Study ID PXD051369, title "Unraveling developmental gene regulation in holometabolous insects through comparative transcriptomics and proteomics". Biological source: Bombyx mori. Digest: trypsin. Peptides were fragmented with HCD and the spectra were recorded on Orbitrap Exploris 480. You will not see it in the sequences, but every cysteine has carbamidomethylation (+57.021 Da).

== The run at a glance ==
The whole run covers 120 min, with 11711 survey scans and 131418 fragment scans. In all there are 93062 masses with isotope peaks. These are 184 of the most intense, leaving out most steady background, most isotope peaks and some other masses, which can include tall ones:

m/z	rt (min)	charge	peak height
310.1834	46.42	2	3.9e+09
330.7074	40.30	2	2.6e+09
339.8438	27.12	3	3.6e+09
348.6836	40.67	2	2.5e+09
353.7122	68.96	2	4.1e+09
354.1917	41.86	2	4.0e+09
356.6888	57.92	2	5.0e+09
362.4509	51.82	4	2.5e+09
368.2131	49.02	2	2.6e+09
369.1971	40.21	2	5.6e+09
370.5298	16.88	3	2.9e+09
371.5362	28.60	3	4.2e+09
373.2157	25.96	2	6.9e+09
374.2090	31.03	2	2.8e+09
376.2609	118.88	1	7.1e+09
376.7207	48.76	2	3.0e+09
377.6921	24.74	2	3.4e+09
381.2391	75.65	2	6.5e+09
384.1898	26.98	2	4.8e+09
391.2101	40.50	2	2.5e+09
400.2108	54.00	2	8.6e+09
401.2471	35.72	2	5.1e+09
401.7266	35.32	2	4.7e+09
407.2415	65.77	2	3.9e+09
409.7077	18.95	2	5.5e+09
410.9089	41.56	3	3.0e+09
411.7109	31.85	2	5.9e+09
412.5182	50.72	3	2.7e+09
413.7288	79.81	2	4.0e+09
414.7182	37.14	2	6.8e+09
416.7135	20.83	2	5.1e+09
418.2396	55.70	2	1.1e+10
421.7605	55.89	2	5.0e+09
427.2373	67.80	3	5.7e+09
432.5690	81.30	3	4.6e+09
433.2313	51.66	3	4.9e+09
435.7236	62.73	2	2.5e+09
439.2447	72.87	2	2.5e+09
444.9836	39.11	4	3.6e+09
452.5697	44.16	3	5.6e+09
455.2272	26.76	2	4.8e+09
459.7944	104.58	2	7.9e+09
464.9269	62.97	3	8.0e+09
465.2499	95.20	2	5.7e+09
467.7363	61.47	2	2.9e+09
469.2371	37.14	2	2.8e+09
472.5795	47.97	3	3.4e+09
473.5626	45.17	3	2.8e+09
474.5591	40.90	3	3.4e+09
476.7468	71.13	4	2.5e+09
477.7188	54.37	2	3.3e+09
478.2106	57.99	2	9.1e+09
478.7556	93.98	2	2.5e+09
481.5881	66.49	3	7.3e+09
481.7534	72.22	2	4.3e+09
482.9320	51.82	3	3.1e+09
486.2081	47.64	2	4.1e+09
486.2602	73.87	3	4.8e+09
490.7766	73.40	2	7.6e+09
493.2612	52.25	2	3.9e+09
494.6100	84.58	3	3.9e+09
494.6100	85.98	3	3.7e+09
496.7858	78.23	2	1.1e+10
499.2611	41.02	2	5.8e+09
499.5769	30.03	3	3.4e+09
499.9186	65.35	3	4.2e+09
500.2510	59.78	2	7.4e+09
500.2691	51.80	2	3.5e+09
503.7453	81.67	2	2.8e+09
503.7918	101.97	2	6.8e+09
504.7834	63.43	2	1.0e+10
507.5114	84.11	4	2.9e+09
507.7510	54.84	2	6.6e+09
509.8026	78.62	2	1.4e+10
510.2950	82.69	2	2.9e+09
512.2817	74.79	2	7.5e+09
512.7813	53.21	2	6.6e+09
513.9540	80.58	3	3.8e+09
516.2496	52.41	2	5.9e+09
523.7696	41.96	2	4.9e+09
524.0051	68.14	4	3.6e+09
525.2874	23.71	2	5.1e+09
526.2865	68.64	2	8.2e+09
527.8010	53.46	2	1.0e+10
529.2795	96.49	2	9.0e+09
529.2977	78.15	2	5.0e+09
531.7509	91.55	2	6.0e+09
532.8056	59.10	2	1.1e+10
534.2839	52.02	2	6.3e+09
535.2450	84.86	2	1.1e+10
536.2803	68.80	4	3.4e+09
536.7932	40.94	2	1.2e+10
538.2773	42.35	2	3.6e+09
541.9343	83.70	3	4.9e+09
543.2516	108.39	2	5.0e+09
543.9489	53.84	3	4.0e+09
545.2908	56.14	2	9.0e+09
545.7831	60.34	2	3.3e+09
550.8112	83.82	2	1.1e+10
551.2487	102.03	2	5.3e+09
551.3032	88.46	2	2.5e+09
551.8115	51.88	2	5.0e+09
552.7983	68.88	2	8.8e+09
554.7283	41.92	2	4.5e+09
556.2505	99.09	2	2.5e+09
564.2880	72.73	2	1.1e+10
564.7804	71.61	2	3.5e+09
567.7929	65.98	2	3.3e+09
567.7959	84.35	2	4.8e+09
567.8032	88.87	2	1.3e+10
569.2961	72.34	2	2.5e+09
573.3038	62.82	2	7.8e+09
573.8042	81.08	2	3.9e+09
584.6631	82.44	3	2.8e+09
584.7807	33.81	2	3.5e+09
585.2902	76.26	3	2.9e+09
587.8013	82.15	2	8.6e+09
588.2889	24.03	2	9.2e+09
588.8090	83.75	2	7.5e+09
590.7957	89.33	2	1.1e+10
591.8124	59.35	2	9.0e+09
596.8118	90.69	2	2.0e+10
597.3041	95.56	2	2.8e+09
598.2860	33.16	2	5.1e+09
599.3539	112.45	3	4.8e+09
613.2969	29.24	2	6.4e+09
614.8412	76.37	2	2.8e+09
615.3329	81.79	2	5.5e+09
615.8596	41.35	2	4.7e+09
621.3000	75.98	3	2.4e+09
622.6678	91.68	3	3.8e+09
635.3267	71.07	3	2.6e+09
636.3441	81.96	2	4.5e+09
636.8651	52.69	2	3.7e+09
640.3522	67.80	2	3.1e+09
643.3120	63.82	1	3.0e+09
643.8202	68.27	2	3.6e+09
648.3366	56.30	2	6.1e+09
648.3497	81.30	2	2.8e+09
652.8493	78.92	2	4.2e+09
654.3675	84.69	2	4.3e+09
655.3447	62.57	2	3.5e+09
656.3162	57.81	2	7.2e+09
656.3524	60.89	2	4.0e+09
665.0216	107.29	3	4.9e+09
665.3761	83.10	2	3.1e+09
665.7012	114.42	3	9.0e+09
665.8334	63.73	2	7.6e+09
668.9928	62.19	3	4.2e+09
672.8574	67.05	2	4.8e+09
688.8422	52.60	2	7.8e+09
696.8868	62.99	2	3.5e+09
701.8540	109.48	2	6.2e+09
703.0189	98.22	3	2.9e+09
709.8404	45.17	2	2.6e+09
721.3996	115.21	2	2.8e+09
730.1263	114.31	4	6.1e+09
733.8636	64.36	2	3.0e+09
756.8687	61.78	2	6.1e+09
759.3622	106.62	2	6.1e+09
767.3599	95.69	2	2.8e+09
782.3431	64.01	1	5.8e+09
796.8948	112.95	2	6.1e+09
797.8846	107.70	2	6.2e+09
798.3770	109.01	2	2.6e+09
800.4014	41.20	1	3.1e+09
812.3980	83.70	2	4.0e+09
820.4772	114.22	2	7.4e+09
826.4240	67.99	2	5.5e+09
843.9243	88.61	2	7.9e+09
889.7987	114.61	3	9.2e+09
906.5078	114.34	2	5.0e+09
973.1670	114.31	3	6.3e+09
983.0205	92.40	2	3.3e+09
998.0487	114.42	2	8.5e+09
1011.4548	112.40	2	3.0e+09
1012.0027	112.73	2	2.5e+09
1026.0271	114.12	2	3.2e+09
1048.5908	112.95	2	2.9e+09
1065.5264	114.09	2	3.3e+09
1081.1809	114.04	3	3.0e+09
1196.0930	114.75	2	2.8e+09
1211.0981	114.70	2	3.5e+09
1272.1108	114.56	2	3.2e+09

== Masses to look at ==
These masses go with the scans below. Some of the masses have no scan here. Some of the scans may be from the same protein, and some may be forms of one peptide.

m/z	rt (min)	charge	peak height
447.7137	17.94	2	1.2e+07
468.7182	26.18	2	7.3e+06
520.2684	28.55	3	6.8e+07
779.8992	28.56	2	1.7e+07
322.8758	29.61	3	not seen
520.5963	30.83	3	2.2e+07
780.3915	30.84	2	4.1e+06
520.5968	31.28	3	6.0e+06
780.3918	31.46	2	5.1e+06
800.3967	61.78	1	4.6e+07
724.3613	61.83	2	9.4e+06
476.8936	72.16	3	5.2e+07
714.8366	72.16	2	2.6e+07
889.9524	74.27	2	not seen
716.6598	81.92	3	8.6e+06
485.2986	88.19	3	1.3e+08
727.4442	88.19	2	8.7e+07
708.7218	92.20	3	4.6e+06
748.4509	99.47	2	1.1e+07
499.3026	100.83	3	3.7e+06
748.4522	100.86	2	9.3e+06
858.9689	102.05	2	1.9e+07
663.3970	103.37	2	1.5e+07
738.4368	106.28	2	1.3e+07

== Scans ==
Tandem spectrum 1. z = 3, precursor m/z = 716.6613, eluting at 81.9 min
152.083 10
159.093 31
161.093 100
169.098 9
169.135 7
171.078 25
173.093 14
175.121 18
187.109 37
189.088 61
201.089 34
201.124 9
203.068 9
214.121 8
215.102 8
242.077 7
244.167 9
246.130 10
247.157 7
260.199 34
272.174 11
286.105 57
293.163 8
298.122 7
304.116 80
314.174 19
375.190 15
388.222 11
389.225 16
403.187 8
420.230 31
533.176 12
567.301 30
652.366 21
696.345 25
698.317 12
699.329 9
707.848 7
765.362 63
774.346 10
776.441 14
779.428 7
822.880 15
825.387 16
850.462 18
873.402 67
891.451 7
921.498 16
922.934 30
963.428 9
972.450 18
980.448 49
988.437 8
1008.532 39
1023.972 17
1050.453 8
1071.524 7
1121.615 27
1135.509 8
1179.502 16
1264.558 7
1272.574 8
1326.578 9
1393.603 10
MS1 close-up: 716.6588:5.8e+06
Interpretation: TSDVTDTRGNEFEEFCLK - high
Annotation: {"a2": 161.093, "b2-H2O": 171.078, "b2": 189.088, "internal VT": 201.124, "internal SD": 203.068, "y2": 260.199, "b3-H2O": 286.105, "b3": 304.116, "a4": 375.190, "b4": 403.187, "y3": 420.230, "y4": 567.301, "y5": 696.345, "y12++": 765.362, "y13++": 822.880, "y6": 825.387, "y14++": 873.402, "y15++": 922.934, "y7": 972.450, "y16++": 980.448, "y17++": 1023.972, "y10": 1272.574}

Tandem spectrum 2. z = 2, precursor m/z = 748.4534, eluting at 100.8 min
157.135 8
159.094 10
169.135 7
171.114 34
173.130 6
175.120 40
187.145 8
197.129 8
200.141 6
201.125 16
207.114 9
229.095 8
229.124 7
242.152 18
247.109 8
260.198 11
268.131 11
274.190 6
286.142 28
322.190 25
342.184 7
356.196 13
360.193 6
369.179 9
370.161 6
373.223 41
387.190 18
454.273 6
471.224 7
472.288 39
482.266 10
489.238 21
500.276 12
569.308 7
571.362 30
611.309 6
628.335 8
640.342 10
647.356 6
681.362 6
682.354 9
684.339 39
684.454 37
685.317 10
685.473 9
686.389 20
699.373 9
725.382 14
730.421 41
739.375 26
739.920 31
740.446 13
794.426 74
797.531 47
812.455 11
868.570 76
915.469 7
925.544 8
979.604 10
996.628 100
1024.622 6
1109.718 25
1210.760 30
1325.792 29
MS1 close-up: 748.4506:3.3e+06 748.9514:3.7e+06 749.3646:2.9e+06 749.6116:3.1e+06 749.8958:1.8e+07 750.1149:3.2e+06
Interpretation: [Acetyl]-KDTIQALIVVPTR - fairly high
Annotation: {"internal VP-CO": 169.135, "b1": 171.114, "y1": 175.120, "internal VP": 197.129, "internal IQ": 242.152, "b2-H2O": 268.131, "b2": 286.142, "y3-NH3": 356.196, "b3-H2O": 369.179, "b3-NH3": 370.161, "y3": 373.223, "b3": 387.190, "y4": 472.288, "b4-H2O": 482.266, "b4": 500.276, "y5": 571.362, "b5-NH3": 611.309, "b5": 628.335, "b6-H2O": 681.362, "b6": 699.373, "y7": 797.531, "b7": 812.455, "y8": 868.570, "b8": 925.544, "y9-NH3": 979.604, "y9": 996.628, "b9": 1024.622, "y10": 1109.718, "y11": 1210.760, "y12": 1325.792}

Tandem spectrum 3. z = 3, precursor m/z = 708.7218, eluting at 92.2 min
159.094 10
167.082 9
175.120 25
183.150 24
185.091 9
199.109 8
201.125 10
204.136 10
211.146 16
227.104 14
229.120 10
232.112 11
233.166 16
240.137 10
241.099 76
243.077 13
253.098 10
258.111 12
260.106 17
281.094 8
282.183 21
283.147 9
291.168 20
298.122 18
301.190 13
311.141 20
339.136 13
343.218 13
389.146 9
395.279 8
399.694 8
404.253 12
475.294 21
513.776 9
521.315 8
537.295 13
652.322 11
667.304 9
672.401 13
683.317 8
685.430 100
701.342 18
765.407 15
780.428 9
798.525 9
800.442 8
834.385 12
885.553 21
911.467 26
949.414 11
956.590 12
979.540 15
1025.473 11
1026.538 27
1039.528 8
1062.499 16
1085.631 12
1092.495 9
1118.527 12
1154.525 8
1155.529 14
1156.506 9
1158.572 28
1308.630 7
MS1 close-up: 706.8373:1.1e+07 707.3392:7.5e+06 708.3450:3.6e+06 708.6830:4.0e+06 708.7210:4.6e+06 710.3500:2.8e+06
Interpretation: GW[Oxidation]EKPSPIQEASIPIALSGK - medium
Annotation: {"imm. W": 159.094, "y2": 204.136, "a2": 232.112, "b2": 260.106, "internal PIA": 282.183, "y3": 291.168, "y7++": 343.218, "b3": 389.146, "b7++": 399.694, "y4": 404.253, "y5": 475.294, "b6-H2O": 683.317, "y7": 685.430, "y8": 798.525, "y9": 885.553, "b8": 911.467, "y10": 956.590, "b9": 1039.528, "y11": 1085.631, "b12-H2O": 1308.630}

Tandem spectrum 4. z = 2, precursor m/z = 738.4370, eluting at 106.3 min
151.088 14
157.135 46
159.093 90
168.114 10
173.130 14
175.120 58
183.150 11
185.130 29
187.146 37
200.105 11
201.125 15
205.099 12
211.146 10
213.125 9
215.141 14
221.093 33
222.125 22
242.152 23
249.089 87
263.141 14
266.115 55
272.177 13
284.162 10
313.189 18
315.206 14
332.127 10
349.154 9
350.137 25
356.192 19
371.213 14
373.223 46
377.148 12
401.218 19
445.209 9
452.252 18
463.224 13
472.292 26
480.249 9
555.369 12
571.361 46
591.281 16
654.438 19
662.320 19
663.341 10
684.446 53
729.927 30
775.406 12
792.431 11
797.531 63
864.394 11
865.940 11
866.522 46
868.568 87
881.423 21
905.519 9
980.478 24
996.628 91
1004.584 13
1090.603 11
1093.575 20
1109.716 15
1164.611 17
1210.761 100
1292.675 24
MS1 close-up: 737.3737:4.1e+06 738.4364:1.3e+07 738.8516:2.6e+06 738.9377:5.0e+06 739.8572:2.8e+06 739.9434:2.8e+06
Against scan 2, this peptide measures about 20.03 Da lighter. The peaks in common include that scan's y3, y4, y5, y7, y8, y9, y10 and y11. Moved by the same mass: that scan's b2 to 266.115, b4 to 480.249, b7 to 792.431, b8 to 905.519, b9 to 1004.584.
Interpretation: KDTIQALIVVPTR with a sodium ion in place of a proton (+21.982 Da); the site is not settled - fairly high
Annotation: {"internal AL-CO": 157.135, "y1": 175.120, "internal AL": 185.130, "internal TI-CO": 187.146, "internal QA": 200.105, "internal TI": 215.141, "internal IQ": 242.152, "b2-NH3": 249.089, "b2": 266.115, "internal IQA": 313.189, "b3-H2O": 349.154, "b3-NH3": 350.137, "y3-NH3": 356.192, "y3": 373.223, "a4": 452.252, "b4-NH3": 463.224, "y4": 472.292, "b4": 480.249, "y5": 571.361, "b5-NH3": 591.281, "b6-NH3": 662.320, "y6": 684.446, "prec-NH3++": 729.927, "b7-NH3": 775.406, "b7": 792.431, "y7": 797.531, "y8": 868.568, "b8": 905.519, "y9": 996.628, "b9": 1004.584, "y10": 1109.716, "y11": 1210.761}

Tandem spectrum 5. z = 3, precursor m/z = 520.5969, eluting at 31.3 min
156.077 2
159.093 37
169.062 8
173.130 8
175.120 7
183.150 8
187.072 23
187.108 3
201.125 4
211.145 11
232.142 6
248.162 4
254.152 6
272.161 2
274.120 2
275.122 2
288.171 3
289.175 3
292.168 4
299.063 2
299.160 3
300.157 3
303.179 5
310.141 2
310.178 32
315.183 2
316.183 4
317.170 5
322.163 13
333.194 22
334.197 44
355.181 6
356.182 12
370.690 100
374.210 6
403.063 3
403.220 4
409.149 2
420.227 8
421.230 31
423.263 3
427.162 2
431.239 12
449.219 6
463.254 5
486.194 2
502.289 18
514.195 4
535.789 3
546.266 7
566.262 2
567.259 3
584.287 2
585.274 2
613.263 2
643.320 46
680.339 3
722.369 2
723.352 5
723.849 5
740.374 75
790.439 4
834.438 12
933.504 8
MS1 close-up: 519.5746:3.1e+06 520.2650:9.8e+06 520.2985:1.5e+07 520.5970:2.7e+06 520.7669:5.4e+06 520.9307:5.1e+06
Interpretation: ISSSN[Deamidated]HVGNSISQTK - medium
Annotation: {"a2": 173.130, "b2": 201.125, "y2": 248.162, "y4": 463.254, "y10++": 535.789, "y13++": 680.339, "y14++": 723.849, "y8": 834.438, "y9": 933.504}

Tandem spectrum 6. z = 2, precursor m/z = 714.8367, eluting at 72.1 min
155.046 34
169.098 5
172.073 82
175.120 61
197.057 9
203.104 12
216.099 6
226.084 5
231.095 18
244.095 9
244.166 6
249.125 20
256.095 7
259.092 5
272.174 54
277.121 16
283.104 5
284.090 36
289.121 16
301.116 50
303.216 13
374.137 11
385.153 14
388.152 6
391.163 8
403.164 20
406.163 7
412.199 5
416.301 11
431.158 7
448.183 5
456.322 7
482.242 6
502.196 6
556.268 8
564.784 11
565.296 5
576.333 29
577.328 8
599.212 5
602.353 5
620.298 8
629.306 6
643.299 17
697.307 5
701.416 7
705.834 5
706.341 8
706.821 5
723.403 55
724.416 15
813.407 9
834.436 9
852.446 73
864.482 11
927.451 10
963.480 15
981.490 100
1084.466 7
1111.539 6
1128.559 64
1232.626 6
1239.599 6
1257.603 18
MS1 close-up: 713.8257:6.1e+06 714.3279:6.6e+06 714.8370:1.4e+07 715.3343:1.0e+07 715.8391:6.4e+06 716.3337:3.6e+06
Interpretation: GNEFEEFCLKR - high
Annotation: {"b2-NH3": 155.046, "b2": 172.073, "y1": 175.120, "internal NE-CO": 216.099, "internal NE-H2O": 226.084, "internal NE": 244.095, "internal EF-CO": 249.125, "internal EF": 277.121, "b3-H2O": 283.104, "b3-NH3": 284.090, "b3": 301.116, "y2": 303.216, "internal EFE-H2O": 388.152, "internal NEF": 391.163, "internal EFE": 406.163, "y3": 416.301, "b4-NH3": 431.158, "b4": 448.183, "y7-H2O++": 482.242, "y8-NH3++": 556.268, "y8++": 564.784, "y4": 576.333, "y9-H2O++": 620.298, "y9++": 629.306, "prec-H2O++": 705.834, "prec-H2O++ isotope": 706.341, "y5": 723.403, "y6-H2O": 834.436, "y6": 852.446, "y7-H2O": 963.480, "y7": 981.490, "y8-NH3": 1111.539, "y8": 1128.559, "y9-H2O": 1239.599, "y9": 1257.603}

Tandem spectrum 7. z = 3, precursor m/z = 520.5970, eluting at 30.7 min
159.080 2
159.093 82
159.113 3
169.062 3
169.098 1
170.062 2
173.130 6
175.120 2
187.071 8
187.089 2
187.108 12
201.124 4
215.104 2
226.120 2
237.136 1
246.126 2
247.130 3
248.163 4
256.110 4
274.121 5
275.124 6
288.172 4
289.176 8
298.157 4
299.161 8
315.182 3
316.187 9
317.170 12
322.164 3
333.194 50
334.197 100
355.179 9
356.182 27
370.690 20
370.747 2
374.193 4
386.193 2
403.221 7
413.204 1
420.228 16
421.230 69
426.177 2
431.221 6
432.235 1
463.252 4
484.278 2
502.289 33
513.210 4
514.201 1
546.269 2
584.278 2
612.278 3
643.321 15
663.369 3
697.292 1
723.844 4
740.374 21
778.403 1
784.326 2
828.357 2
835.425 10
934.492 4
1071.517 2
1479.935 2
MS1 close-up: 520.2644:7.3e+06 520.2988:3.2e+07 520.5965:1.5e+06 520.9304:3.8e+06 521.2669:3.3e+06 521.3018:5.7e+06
Interpretation: ISSSNHVGN[Deamidated]SISQTK - fairly high
Annotation: {"a2": 173.130, "b2": 201.124, "y2": 248.163, "y4": 463.252, "b12-NH3++": 584.278, "y6": 663.369, "y14++": 723.844, "y7": 778.403, "y8": 835.425, "y9": 934.492}

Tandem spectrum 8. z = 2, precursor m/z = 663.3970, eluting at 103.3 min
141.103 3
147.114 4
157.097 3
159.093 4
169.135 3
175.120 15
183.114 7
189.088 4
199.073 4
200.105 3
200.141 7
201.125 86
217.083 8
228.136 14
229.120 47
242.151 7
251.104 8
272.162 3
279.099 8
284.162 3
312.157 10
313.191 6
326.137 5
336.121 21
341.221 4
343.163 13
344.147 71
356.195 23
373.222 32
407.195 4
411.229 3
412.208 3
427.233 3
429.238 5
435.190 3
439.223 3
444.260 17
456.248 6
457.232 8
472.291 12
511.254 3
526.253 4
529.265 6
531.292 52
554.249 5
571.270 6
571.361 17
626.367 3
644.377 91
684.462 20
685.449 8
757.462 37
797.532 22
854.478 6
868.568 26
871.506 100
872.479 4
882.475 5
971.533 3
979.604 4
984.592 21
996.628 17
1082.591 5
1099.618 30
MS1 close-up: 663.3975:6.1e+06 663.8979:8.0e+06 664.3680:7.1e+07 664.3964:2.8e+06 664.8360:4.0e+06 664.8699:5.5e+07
Against scan 4, this peptide measures about 150.08 Da lighter. Shared peaks include that scan's y1, y3, y4, y5, y7, y8 and y9.
Interpretation: DTIQALIVVPTR - high
Annotation: {"y1": 175.120, "a2": 189.088, "b2-H2O": 199.073, "b2": 217.083, "b3-H2O": 312.157, "internal IQA": 313.191, "y3-NH3": 356.195, "y3": 373.222, "y4": 472.291, "b5-H2O": 511.254, "b5": 529.265, "y5": 571.361, "y7": 797.532, "y8": 868.568, "y9-NH3": 979.604, "y9": 996.628}

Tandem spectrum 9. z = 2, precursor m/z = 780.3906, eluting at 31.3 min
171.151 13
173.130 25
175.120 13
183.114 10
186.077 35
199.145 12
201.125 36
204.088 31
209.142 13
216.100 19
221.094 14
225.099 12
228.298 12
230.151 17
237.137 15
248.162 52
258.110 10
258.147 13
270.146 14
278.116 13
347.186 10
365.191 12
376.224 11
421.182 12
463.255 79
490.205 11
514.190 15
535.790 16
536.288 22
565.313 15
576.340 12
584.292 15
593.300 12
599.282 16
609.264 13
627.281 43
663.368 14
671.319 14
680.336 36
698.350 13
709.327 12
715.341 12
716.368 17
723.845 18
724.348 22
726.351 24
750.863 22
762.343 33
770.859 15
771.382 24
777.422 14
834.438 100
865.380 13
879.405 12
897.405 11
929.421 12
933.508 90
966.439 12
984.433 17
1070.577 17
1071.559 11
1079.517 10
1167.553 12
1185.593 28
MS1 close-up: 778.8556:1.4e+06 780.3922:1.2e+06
Same neutral mass as scan 7, at another charge. A modification may sit on another residue here, which would move the fragments between the two sites. Shared peaks include that scan's b2, y2, y4, y6 and y14++.
Interpretation: ISSSN[Deamidated]HVGNSISQTK - high
Annotation: {"a2": 173.130, "b2-H2O": 183.114, "b2": 201.125, "internal HV-CO": 209.142, "internal SQ": 216.100, "y2-H2O": 230.151, "internal HV": 237.137, "y2": 248.162, "b3-H2O": 270.146, "y3": 376.224, "y4": 463.255, "b5": 490.205, "y10++": 535.790, "y5": 576.340, "y11-H2O++": 584.292, "y11++": 593.300, "a6": 599.282, "b6-H2O": 609.264, "b6": 627.281, "y6": 663.368, "y13-H2O++": 671.319, "y13++": 680.336, "a7": 698.350, "b7-NH3": 709.327, "y14-NH3++": 715.341, "y14++": 723.845, "y14++ isotope": 724.348, "b7": 726.351, "prec-H2O++": 771.382, "y7": 777.422, "y8": 834.438, "b9-H2O": 879.405, "b9": 897.405, "y9": 933.508, "b10-H2O": 966.439, "b10": 984.433, "y10": 1070.577, "b11-H2O": 1079.517, "y11-H2O": 1167.553, "y11": 1185.593}

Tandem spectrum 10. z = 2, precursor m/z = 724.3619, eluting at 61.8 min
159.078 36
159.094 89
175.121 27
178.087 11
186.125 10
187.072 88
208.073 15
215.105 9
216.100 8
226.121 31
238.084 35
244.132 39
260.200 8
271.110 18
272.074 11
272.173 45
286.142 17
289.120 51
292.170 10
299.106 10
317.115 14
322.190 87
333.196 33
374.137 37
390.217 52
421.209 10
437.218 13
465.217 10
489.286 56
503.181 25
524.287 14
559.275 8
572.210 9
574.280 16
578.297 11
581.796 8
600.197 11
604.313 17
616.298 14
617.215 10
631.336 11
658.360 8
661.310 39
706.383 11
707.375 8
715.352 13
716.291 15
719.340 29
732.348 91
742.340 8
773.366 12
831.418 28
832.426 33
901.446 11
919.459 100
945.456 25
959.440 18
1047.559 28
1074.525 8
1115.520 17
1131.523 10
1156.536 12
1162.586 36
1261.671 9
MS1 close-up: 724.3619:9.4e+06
Interpretation: GEVDKSIDDVGWK - high
Annotation: {"a2": 159.078, "imm. W": 159.094, "b2": 187.072, "internal VD": 215.105, "internal DK": 244.132, "b3": 286.142, "y2": 333.196, "y3": 390.217, "y4": 489.286, "y9++": 524.287, "y10++": 581.796, "y5": 604.313, "b6": 616.298, "y11++": 631.336, "prec-H2O++": 715.352, "y6": 719.340, "y7": 832.426, "y8-H2O": 901.446, "y8": 919.459, "b9": 959.440, "y9": 1047.559, "b11": 1115.520, "y10": 1162.586}

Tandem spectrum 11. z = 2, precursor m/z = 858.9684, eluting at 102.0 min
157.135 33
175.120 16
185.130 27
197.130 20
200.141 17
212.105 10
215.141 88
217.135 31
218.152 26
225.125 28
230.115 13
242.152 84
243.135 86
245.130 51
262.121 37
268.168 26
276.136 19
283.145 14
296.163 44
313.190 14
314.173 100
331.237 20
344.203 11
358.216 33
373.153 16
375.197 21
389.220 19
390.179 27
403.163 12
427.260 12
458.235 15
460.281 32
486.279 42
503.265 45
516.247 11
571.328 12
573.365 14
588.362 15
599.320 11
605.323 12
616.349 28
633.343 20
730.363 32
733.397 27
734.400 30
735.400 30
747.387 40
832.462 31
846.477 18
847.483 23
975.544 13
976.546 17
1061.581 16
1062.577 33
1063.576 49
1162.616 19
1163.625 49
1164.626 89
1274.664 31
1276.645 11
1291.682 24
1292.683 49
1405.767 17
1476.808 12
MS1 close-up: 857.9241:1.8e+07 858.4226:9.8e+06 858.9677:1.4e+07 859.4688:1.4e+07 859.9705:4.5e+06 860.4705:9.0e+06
Interpretation: ELALQTSQICIELAK - high
Annotation: {"y2-H2O": 200.141, "a2": 215.141, "y2": 218.152, "b2-H2O": 225.125, "b2": 243.135, "b3-H2O": 296.163, "internal ALQ": 313.190, "b3": 314.173, "y3": 331.237, "b4": 427.260, "y4": 460.281, "y5": 573.365, "y6": 733.397, "y7": 846.477, "y9": 1061.581, "y10": 1162.616}

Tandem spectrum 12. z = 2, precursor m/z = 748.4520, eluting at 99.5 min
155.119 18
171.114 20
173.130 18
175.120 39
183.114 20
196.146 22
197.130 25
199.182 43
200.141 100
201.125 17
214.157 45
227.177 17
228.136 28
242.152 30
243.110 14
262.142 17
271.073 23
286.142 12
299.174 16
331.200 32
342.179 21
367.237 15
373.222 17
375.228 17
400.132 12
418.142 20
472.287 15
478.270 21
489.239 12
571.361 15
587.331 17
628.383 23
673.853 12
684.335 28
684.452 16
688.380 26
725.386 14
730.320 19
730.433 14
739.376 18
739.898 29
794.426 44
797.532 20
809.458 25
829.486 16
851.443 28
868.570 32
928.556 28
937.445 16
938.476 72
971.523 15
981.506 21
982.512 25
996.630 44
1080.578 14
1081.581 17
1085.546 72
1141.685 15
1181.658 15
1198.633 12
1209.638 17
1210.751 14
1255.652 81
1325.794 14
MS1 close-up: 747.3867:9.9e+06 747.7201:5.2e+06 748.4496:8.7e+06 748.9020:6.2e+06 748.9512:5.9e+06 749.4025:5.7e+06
Same precursor as scan 2. Shared peaks include that scan's y3, y4, y5, y7, y8, y9, y11 and y12.
Interpretation: [Acetyl]-KDTIQALIVVPTR - fairly high
Annotation: {"b1": 171.114, "y1": 175.120, "b2": 286.142, "y3": 373.222, "y4": 472.287, "y5": 571.361, "y6": 684.452, "y7": 797.532, "y8": 868.570, "y9": 996.630, "y11": 1210.751, "y12": 1325.794}

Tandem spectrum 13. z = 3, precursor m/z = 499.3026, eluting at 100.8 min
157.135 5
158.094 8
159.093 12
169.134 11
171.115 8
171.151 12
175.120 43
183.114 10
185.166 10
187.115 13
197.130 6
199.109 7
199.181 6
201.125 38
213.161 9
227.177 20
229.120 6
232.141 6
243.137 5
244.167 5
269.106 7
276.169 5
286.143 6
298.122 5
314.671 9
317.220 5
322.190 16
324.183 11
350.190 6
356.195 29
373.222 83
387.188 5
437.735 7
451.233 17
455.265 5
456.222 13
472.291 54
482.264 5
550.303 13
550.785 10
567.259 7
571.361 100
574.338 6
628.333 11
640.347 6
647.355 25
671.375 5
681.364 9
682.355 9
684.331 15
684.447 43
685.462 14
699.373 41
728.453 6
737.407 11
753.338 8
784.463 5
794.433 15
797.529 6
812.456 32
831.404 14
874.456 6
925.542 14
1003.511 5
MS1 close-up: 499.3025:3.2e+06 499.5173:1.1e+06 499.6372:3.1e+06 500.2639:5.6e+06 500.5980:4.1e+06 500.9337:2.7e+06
Same neutral mass as scan 12, at another charge. Shared peaks include that scan's b1, b2, y1, y3, y4, y5, y6 and y7.
Interpretation: [Acetyl]-KDTIQALIVVPTR - fairly high
Annotation: {"y1-NH3": 158.094, "internal VP-CO": 169.134, "b1": 171.115, "y1": 175.120, "internal IV-CO": 185.166, "y3++": 187.115, "internal VP": 197.130, "internal PT": 199.109, "internal LI-CO": 199.181, "internal IV": 213.161, "internal LI": 227.177, "y2": 276.169, "b2": 286.143, "b5++": 314.671, "b6++": 350.190, "y3-NH3": 356.195, "y3": 373.222, "b3": 387.188, "y4-NH3": 455.265, "y4": 472.291, "b4-H2O": 482.264, "y5": 571.361, "b5": 628.333, "a6": 671.375, "b6-H2O": 681.364, "y6": 684.447, "b6": 699.373, "a7": 784.463, "y7": 797.529, "b7": 812.456, "b8": 925.542}

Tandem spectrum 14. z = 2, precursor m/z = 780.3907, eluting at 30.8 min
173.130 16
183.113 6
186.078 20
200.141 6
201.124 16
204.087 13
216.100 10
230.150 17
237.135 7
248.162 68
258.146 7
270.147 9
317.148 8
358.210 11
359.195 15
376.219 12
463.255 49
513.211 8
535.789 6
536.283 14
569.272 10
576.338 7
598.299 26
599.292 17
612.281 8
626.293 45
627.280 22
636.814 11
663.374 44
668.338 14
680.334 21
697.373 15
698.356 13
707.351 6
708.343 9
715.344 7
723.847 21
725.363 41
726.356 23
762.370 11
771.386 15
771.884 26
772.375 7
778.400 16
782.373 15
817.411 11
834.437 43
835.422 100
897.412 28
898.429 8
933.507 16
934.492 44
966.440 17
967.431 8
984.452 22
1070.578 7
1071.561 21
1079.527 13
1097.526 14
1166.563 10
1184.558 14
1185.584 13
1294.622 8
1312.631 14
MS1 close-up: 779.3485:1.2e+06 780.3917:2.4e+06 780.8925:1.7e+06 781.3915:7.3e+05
The same precursor as scan 9. A modification may sit on another residue here, which would move the fragments between the two sites. The peaks in common include that scan's y2, y3, y4, y5, y6, y11, y13++ and y14++.
Interpretation: ISSSNHVGN[Deamidated]SISQTK - high
Annotation: {"a2": 173.130, "b2-H2O": 183.113, "b2": 201.124, "internal SQ": 216.100, "y2-H2O": 230.150, "internal HV": 237.135, "y2": 248.162, "b3-H2O": 270.147, "internal SQT": 317.148, "y3-H2O": 358.210, "y3-NH3": 359.195, "y3": 376.219, "y4": 463.255, "y10++": 536.283, "y5": 576.338, "a6": 598.299, "b6": 626.293, "y12++": 636.814, "y6": 663.374, "y13++": 680.334, "b7-H2O": 707.351, "b7-NH3": 708.343, "y14-NH3++": 715.344, "y14++": 723.847, "b7": 725.363, "prec-H2O++": 771.386, "prec-NH3++": 771.884, "y7": 778.400, "b8": 782.373, "y8-H2O": 817.411, "y8": 835.422, "b9": 897.412, "y9": 934.492, "b10-H2O": 966.440, "b10-NH3": 967.431, "b10": 984.452, "y10": 1071.561, "b11-H2O": 1079.527, "b11": 1097.526, "b12-H2O": 1166.563, "b12": 1184.558, "y11": 1185.584, "b13-H2O": 1294.622, "b13": 1312.631}

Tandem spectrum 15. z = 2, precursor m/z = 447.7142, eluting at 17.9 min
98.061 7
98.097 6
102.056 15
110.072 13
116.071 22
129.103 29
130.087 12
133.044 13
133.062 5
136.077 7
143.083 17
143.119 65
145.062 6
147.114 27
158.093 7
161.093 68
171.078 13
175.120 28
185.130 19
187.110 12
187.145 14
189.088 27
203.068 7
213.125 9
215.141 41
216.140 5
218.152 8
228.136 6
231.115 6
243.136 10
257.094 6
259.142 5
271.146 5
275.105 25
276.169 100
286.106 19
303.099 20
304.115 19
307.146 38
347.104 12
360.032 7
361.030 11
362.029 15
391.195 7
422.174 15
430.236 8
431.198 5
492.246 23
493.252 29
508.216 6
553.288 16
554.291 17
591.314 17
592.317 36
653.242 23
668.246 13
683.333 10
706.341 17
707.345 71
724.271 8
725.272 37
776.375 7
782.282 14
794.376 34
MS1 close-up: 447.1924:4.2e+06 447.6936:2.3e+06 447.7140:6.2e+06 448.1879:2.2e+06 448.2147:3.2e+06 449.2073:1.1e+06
Interpretation: TSDVTDTR - high
Annotation: {"y1-NH3": 158.093, "a2": 161.093, "b2-H2O": 171.078, "y1": 175.120, "b2": 189.088, "y2-NH3": 259.142, "y2": 276.169, "b3-H2O": 286.106, "b3": 304.115, "y3": 391.195, "y4": 492.246, "y5": 591.314, "y6": 706.341}

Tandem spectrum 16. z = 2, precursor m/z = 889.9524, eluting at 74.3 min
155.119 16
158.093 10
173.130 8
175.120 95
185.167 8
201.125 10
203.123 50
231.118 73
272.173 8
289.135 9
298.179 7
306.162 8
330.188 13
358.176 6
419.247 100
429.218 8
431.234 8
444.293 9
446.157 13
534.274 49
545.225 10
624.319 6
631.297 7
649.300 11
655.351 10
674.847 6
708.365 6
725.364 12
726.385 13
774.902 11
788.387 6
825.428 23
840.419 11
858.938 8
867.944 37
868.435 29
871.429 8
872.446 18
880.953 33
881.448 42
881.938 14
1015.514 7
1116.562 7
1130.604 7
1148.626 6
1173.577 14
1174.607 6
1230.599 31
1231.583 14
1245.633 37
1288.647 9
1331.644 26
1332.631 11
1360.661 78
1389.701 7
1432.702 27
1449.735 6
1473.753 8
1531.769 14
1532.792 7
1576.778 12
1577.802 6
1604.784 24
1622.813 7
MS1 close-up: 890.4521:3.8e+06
Interpretation: VMVTTGGTNLRDDIMR - high
Annotation: {"y1-NH3": 158.093, "internal VT-CO": 173.130, "y1": 175.120, "internal VT": 201.125, "a2": 203.123, "b2": 231.118, "y2-NH3": 289.135, "y2": 306.162, "b3": 330.188, "y3": 419.247, "b4": 431.234, "y4": 534.274, "y11++": 624.319, "y5-H2O": 631.297, "y5": 649.300, "y12++": 674.847, "y13++": 725.364, "y14++": 774.902, "y6-NH3": 788.387, "y15++": 840.419, "prec-H2O++": 880.953, "prec-NH3++": 881.448, "y8-NH3": 1015.514, "y9-NH3": 1116.562, "b11": 1130.604, "y10-NH3": 1173.577, "y11-NH3": 1230.599, "b12": 1245.633, "y12-NH3": 1331.644, "b13": 1360.661, "y13-NH3": 1432.702, "y13": 1449.735, "b14": 1473.753, "y14-NH3": 1531.769, "b15": 1604.784}

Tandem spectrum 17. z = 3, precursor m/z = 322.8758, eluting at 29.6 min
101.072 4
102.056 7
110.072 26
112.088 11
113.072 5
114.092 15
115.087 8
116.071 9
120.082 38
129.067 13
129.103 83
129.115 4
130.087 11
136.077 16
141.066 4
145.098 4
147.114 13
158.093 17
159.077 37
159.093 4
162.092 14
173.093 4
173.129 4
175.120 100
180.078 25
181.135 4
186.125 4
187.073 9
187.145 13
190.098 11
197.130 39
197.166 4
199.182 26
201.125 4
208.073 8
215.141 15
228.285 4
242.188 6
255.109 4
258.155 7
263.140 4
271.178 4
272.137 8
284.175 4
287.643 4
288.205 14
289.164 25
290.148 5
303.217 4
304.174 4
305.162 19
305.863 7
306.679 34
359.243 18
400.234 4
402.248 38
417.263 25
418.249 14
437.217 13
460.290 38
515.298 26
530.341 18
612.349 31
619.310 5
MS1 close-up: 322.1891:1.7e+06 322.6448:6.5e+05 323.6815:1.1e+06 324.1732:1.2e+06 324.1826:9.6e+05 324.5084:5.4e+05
Interpretation: LKIPPKDR - high
Annotation: {"imm. R-NH3": 112.088, "imm. R": 129.115, "y1-NH3": 158.093, "y1": 175.120, "b2": 242.188, "y4++": 258.155, "y2-H2O": 272.137, "y2": 290.148, "y5++": 306.679, "y3-H2O": 400.234, "y4": 515.298, "y5": 612.349}

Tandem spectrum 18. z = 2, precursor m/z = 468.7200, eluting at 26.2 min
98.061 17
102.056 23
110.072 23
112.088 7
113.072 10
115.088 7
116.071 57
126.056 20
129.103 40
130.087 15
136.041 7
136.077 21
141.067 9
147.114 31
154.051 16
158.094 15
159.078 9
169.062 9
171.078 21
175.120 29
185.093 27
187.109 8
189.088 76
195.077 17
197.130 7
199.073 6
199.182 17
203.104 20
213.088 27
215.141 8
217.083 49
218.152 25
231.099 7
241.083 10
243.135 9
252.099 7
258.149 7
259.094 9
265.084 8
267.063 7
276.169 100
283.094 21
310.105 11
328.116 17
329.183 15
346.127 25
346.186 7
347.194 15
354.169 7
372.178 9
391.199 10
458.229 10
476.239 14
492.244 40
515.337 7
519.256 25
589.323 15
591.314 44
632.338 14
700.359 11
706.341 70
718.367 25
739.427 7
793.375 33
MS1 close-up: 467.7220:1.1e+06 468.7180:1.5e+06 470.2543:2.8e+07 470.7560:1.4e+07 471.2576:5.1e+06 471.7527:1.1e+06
Relative to scan 15, this peptide measures about 42.01 Da heavier. Shared peaks include that scan's y1, y2, y3, y4, y5 and y6. Moved by the same mass: that scan's b2 to 231.099, b3 to 346.127.
Interpretation: [Acetyl]-TSDVTDTR - fairly high
Annotation: {"imm. R-NH3": 112.088, "a1": 116.071, "y1-NH3": 158.094, "y1": 175.120, "a2": 203.104, "b2-H2O": 213.088, "b2": 231.099, "y2": 276.169, "b3-H2O": 328.116, "b3": 346.127, "y3": 391.199, "y4": 492.244, "y5": 591.314, "y6": 706.341, "y7": 793.375}

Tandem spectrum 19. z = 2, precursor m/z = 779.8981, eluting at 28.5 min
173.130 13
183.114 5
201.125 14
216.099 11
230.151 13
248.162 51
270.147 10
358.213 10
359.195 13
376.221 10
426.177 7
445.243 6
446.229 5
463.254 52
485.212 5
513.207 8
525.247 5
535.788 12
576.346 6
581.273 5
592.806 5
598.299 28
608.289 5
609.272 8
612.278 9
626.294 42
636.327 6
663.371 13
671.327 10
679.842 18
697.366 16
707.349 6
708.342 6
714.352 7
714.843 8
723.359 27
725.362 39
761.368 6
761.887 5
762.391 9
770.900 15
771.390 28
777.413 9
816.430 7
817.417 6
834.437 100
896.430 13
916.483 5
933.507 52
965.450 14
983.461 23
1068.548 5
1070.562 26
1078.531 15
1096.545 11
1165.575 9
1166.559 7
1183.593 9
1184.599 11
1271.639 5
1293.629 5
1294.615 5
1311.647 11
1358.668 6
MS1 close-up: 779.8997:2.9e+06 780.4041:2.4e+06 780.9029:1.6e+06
Against scan 9, this peptide measures about 0.98 Da lighter. Recurring here: that scan's y4, y5, y6, y7, y8, y9, y10 and y10++. Moved by the same mass: scan 9's b6 to 626.294, b7 to 725.362, b9 to 896.430, b10 to 983.461, y11 to 1184.599.
Interpretation: ISSSNHVGNSISQTK - high
Annotation: {"a2": 173.130, "b2-H2O": 183.114, "b2": 201.125, "internal SQ": 216.099, "y2-H2O": 230.151, "y2": 248.162, "b3-H2O": 270.147, "y3-H2O": 358.213, "y3-NH3": 359.195, "y3": 376.221, "internal SSNH": 426.177, "y4-H2O": 445.243, "y4-NH3": 446.229, "y4": 463.254, "y10++": 535.788, "y5": 576.346, "y11++": 592.806, "a6": 598.299, "b6-H2O": 608.289, "b6-NH3": 609.272, "b6": 626.294, "y12++": 636.327, "y6": 663.371, "y13-NH3++": 671.327, "y13++": 679.842, "a7": 697.366, "b7-H2O": 707.349, "b7-NH3": 708.342, "y14-H2O++": 714.352, "y14-NH3++": 714.843, "y14++": 723.359, "b7": 725.362, "prec-H2O++": 770.900, "prec-NH3++": 771.390, "y7": 777.413, "y8-H2O": 816.430, "y8-NH3": 817.417, "y8": 834.437, "b9": 896.430, "y9-NH3": 916.483, "y9": 933.507, "b10-H2O": 965.450, "b10": 983.461, "a11": 1068.548, "y10": 1070.562, "b11-H2O": 1078.531, "b11": 1096.545, "b12-H2O": 1165.575, "b12-NH3": 1166.559, "b12": 1183.593, "y11": 1184.599, "y12": 1271.639, "b13-H2O": 1293.629, "b13-NH3": 1294.615, "b13": 1311.647, "y13": 1358.668}

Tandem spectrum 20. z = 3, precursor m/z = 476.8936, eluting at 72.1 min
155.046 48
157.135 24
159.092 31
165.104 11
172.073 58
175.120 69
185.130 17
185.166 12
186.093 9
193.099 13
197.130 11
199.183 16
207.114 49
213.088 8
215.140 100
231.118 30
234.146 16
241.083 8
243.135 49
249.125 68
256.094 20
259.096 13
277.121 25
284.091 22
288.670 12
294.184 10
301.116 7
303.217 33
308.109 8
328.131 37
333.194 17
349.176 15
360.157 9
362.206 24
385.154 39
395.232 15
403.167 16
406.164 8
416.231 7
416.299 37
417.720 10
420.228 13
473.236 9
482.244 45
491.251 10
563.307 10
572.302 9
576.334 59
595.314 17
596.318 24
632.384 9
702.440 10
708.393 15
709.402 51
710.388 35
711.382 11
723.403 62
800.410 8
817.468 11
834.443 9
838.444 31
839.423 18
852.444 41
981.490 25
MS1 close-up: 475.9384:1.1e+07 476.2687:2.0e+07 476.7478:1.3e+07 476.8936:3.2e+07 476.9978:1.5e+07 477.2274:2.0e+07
The same neutral mass as scan 6, in a different charge state and at about the same time. Recurring here: scan 6's b3, y1, y2, y3, y4, y5, y6 and y7.
Interpretation: GNEFEEFCLKR - high
Annotation: {"b2-NH3": 155.046, "b2": 172.073, "y1": 175.120, "b3-NH3": 284.091, "y4++": 288.670, "b3": 301.116, "y2": 303.217, "y5++": 362.206, "internal EFE": 406.164, "y3": 416.299, "y6-H2O++": 417.720, "y7-H2O++": 482.244, "y7++": 491.251, "y4": 576.334, "y5": 723.403, "y6-H2O": 834.443, "y6": 852.444, "y7": 981.490}

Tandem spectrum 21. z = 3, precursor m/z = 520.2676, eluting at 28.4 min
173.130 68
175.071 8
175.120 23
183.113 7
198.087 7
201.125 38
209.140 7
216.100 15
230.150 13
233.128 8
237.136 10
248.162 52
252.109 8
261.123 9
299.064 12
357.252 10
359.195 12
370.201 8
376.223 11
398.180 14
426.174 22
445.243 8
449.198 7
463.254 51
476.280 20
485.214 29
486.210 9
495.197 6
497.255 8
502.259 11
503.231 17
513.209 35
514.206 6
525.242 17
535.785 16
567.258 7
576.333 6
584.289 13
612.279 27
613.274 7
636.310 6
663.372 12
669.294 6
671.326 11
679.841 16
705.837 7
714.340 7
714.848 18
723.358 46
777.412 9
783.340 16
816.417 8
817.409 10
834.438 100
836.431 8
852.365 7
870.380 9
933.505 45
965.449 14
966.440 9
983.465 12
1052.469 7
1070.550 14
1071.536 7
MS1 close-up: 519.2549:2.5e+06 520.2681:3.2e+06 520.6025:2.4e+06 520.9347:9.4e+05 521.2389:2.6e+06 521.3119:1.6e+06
Same neutral mass as scan 19, in a different charge state and at about the same time. Recurring here: that scan's y5, y6, y7, y8, y9, y10++, y13++ and y14++.
Interpretation: ISSSNHVGNSISQTK - high
Annotation: {"a2": 173.130, "internal SS": 175.071, "b2-H2O": 183.113, "internal SQ-H2O": 198.087, "b2": 201.125, "internal HV-CO": 209.140, "internal SQ": 216.100, "y2-H2O": 230.150, "internal HV": 237.136, "y2": 248.162, "internal NH": 252.109, "y3-NH3": 359.195, "y3": 376.223, "internal SSNH": 426.174, "y4-H2O": 445.243, "y4": 463.254, "y10++": 535.785, "y5": 576.333, "y6": 663.372, "y13-NH3++": 671.326, "y13++": 679.841, "y14-NH3++": 714.848, "y14++": 723.358, "y7": 777.412, "y8-NH3": 817.409, "y8": 834.438, "y9": 933.505, "b10-H2O": 965.449, "b10-NH3": 966.440, "b10": 983.465}

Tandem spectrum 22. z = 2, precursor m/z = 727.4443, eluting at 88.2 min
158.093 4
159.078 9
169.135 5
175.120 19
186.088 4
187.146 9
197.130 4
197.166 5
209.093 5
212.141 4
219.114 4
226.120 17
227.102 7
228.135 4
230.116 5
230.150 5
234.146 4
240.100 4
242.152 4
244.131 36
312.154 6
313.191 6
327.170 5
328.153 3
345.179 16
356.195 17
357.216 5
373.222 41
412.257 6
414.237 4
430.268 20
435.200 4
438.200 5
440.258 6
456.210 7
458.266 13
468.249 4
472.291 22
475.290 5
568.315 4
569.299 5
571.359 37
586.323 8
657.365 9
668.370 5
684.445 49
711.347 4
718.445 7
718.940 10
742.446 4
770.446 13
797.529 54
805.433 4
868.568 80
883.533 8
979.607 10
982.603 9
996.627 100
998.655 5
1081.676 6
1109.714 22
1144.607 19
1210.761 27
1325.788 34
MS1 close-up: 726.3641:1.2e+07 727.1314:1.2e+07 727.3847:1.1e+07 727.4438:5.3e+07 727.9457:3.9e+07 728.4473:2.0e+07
Against scan 4, the neutral mass is about 21.99 Da lighter. The peaks in common include scan 4's y4, y5, y6, y7, y8, y9, y10 and y11. Moved by the same mass: that scan's b2 to 244.131, b4 to 458.266, b7 to 770.446, b8 to 883.533, b9 to 982.603.
Interpretation: KDTIQALIVVPTR - high
Annotation: {"y1-NH3": 158.093, "internal VP-CO": 169.135, "y1": 175.120, "internal VP": 197.130, "b2-H2O": 226.120, "b2-NH3": 227.102, "internal IQ": 242.152, "b2": 244.131, "internal IQA": 313.191, "b3-H2O": 327.170, "b3-NH3": 328.153, "b3": 345.179, "y3-NH3": 356.195, "y3": 373.222, "internal TIQA": 414.237, "a4": 430.268, "b4-H2O": 440.258, "b4": 458.266, "y4": 472.291, "b5-H2O": 568.315, "b5-NH3": 569.299, "y5": 571.359, "b5": 586.323, "b6": 657.365, "y6": 684.445, "prec-H2O++": 718.445, "a7": 742.446, "b7": 770.446, "y7": 797.529, "y8": 868.568, "b8": 883.533, "y9-NH3": 979.607, "b9": 982.603, "y9": 996.627, "b10": 1081.676, "y10": 1109.714, "y11": 1210.761, "y12": 1325.788}

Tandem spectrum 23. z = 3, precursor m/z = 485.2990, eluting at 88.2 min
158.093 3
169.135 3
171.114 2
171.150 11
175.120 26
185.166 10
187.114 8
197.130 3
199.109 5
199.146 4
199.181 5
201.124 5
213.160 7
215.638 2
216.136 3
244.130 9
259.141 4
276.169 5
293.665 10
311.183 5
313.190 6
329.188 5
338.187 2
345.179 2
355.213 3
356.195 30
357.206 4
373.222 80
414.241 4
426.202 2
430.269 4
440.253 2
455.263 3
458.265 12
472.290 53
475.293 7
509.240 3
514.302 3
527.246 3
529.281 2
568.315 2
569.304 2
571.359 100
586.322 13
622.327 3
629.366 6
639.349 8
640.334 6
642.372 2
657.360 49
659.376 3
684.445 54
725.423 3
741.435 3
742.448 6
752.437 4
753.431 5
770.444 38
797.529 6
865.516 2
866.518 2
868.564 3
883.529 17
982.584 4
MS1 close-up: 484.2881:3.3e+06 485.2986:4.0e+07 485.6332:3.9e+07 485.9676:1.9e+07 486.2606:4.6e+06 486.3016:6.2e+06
Same neutral mass as scan 22, at another charge and at about the same time. Recurring here: that scan's b8, y1, y3, y4, y5, y6, y7 and y8.
Interpretation: KDTIQALIVVPTR - high
Annotation: {"y1-NH3": 158.093, "internal VP-CO": 169.135, "internal PT-CO": 171.114, "internal VV-CO": 171.150, "y1": 175.120, "internal IV-CO": 185.166, "y3++": 187.114, "internal VP": 197.130, "internal PT": 199.109, "internal VV": 199.146, "internal IV": 213.160, "a2": 216.136, "b2": 244.130, "y2-NH3": 259.141, "y2": 276.169, "b5++": 293.665, "internal IQA": 313.190, "b3": 345.179, "y3-H2O": 355.213, "y3-NH3": 356.195, "y3": 373.222, "a4": 430.269, "b4-H2O": 440.253, "y4-NH3": 455.263, "b4": 458.265, "y4": 472.290, "b5-H2O": 568.315, "y5": 571.359, "b5": 586.322, "a6": 629.366, "b6-H2O": 639.349, "b6-NH3": 640.334, "b6": 657.360, "y6": 684.445, "a7": 742.448, "b7-H2O": 752.437, "b7": 770.444, "y7": 797.529, "b8-H2O": 865.516, "b8-H2O isotope": 866.518, "y8": 868.564, "b8": 883.529}

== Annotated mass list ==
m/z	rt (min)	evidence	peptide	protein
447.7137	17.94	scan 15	TSDVTDTR	RNA helicase (A0A8R2LZM7)
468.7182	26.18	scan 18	[Acetyl]-TSDVTDTR	RNA helicase (A0A8R2LZM7)
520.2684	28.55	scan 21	ISSSNHVGNSISQTK	RNA helicase (A0A8R2LZM7)
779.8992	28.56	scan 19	ISSSNHVGNSISQTK	RNA helicase (A0A8R2LZM7)
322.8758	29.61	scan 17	LKIPPKDR	RNA helicase (A0A8R2LZM7)
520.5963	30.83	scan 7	ISSSNHVGN[Deamidated]SISQTK	RNA helicase (A0A8R2LZM7)
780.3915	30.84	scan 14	ISSSNHVGN[Deamidated]SISQTK	RNA helicase (A0A8R2LZM7)
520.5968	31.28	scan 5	ISSSN[Deamidated]HVGNSISQTK (uncertain)	RNA helicase (A0A8R2LZM7), if the peptide is right
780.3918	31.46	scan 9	ISSSN[Deamidated]HVGNSISQTK	RNA helicase (A0A8R2LZM7)
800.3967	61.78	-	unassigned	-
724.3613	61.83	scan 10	GEVDKSIDDVGWK	RNA helicase (A0A8R2LZM7)
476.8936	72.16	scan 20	GNEFEEFCLKR	RNA helicase (A0A8R2LZM7)
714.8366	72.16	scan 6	GNEFEEFCLKR	RNA helicase (A0A8R2LZM7)
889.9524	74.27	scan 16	VMVTTGGTNLRDDIMR	RNA helicase (A0A8R2LZM7)
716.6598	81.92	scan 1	TSDVTDTRGNEFEEFCLK	RNA helicase (A0A8R2LZM7)
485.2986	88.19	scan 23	KDTIQALIVVPTR	RNA helicase (A0A8R2LZM7)
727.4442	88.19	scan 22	KDTIQALIVVPTR	RNA helicase (A0A8R2LZM7)
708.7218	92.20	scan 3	GW[Oxidation]EKPSPIQEASIPIALSGK (uncertain)	RNA helicase (A0A8R2LZM7), if the peptide is right
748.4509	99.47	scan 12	[Acetyl]-KDTIQALIVVPTR	RNA helicase (A0A8R2LZM7)
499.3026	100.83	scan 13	[Acetyl]-KDTIQALIVVPTR	RNA helicase (A0A8R2LZM7)
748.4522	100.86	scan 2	[Acetyl]-KDTIQALIVVPTR	RNA helicase (A0A8R2LZM7)
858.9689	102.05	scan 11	ELALQTSQICIELAK	RNA helicase (A0A8R2LZM7)
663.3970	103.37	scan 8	DTIQALIVVPTR	RNA helicase (A0A8R2LZM7)
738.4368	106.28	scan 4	KDTIQALIVVPTR, carrying a sodium ion in place of a proton (+21.982 Da) at an undetermined site	RNA helicase (A0A8R2LZM7)

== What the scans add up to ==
- Scans 1, 2, 4, 6, 7, 8, 9, 10, 11, 12, 13, 14, 15, 16, 17, 18, 19, 20, 21, 22 and 23: 10 peptides of RNA helicase (A0A8R2LZM7). These scans cover residues 7-34, 37-44, 48-66, 123-150 and 156-171 of its 441 residues. Scans 3 and 5 may belong here too.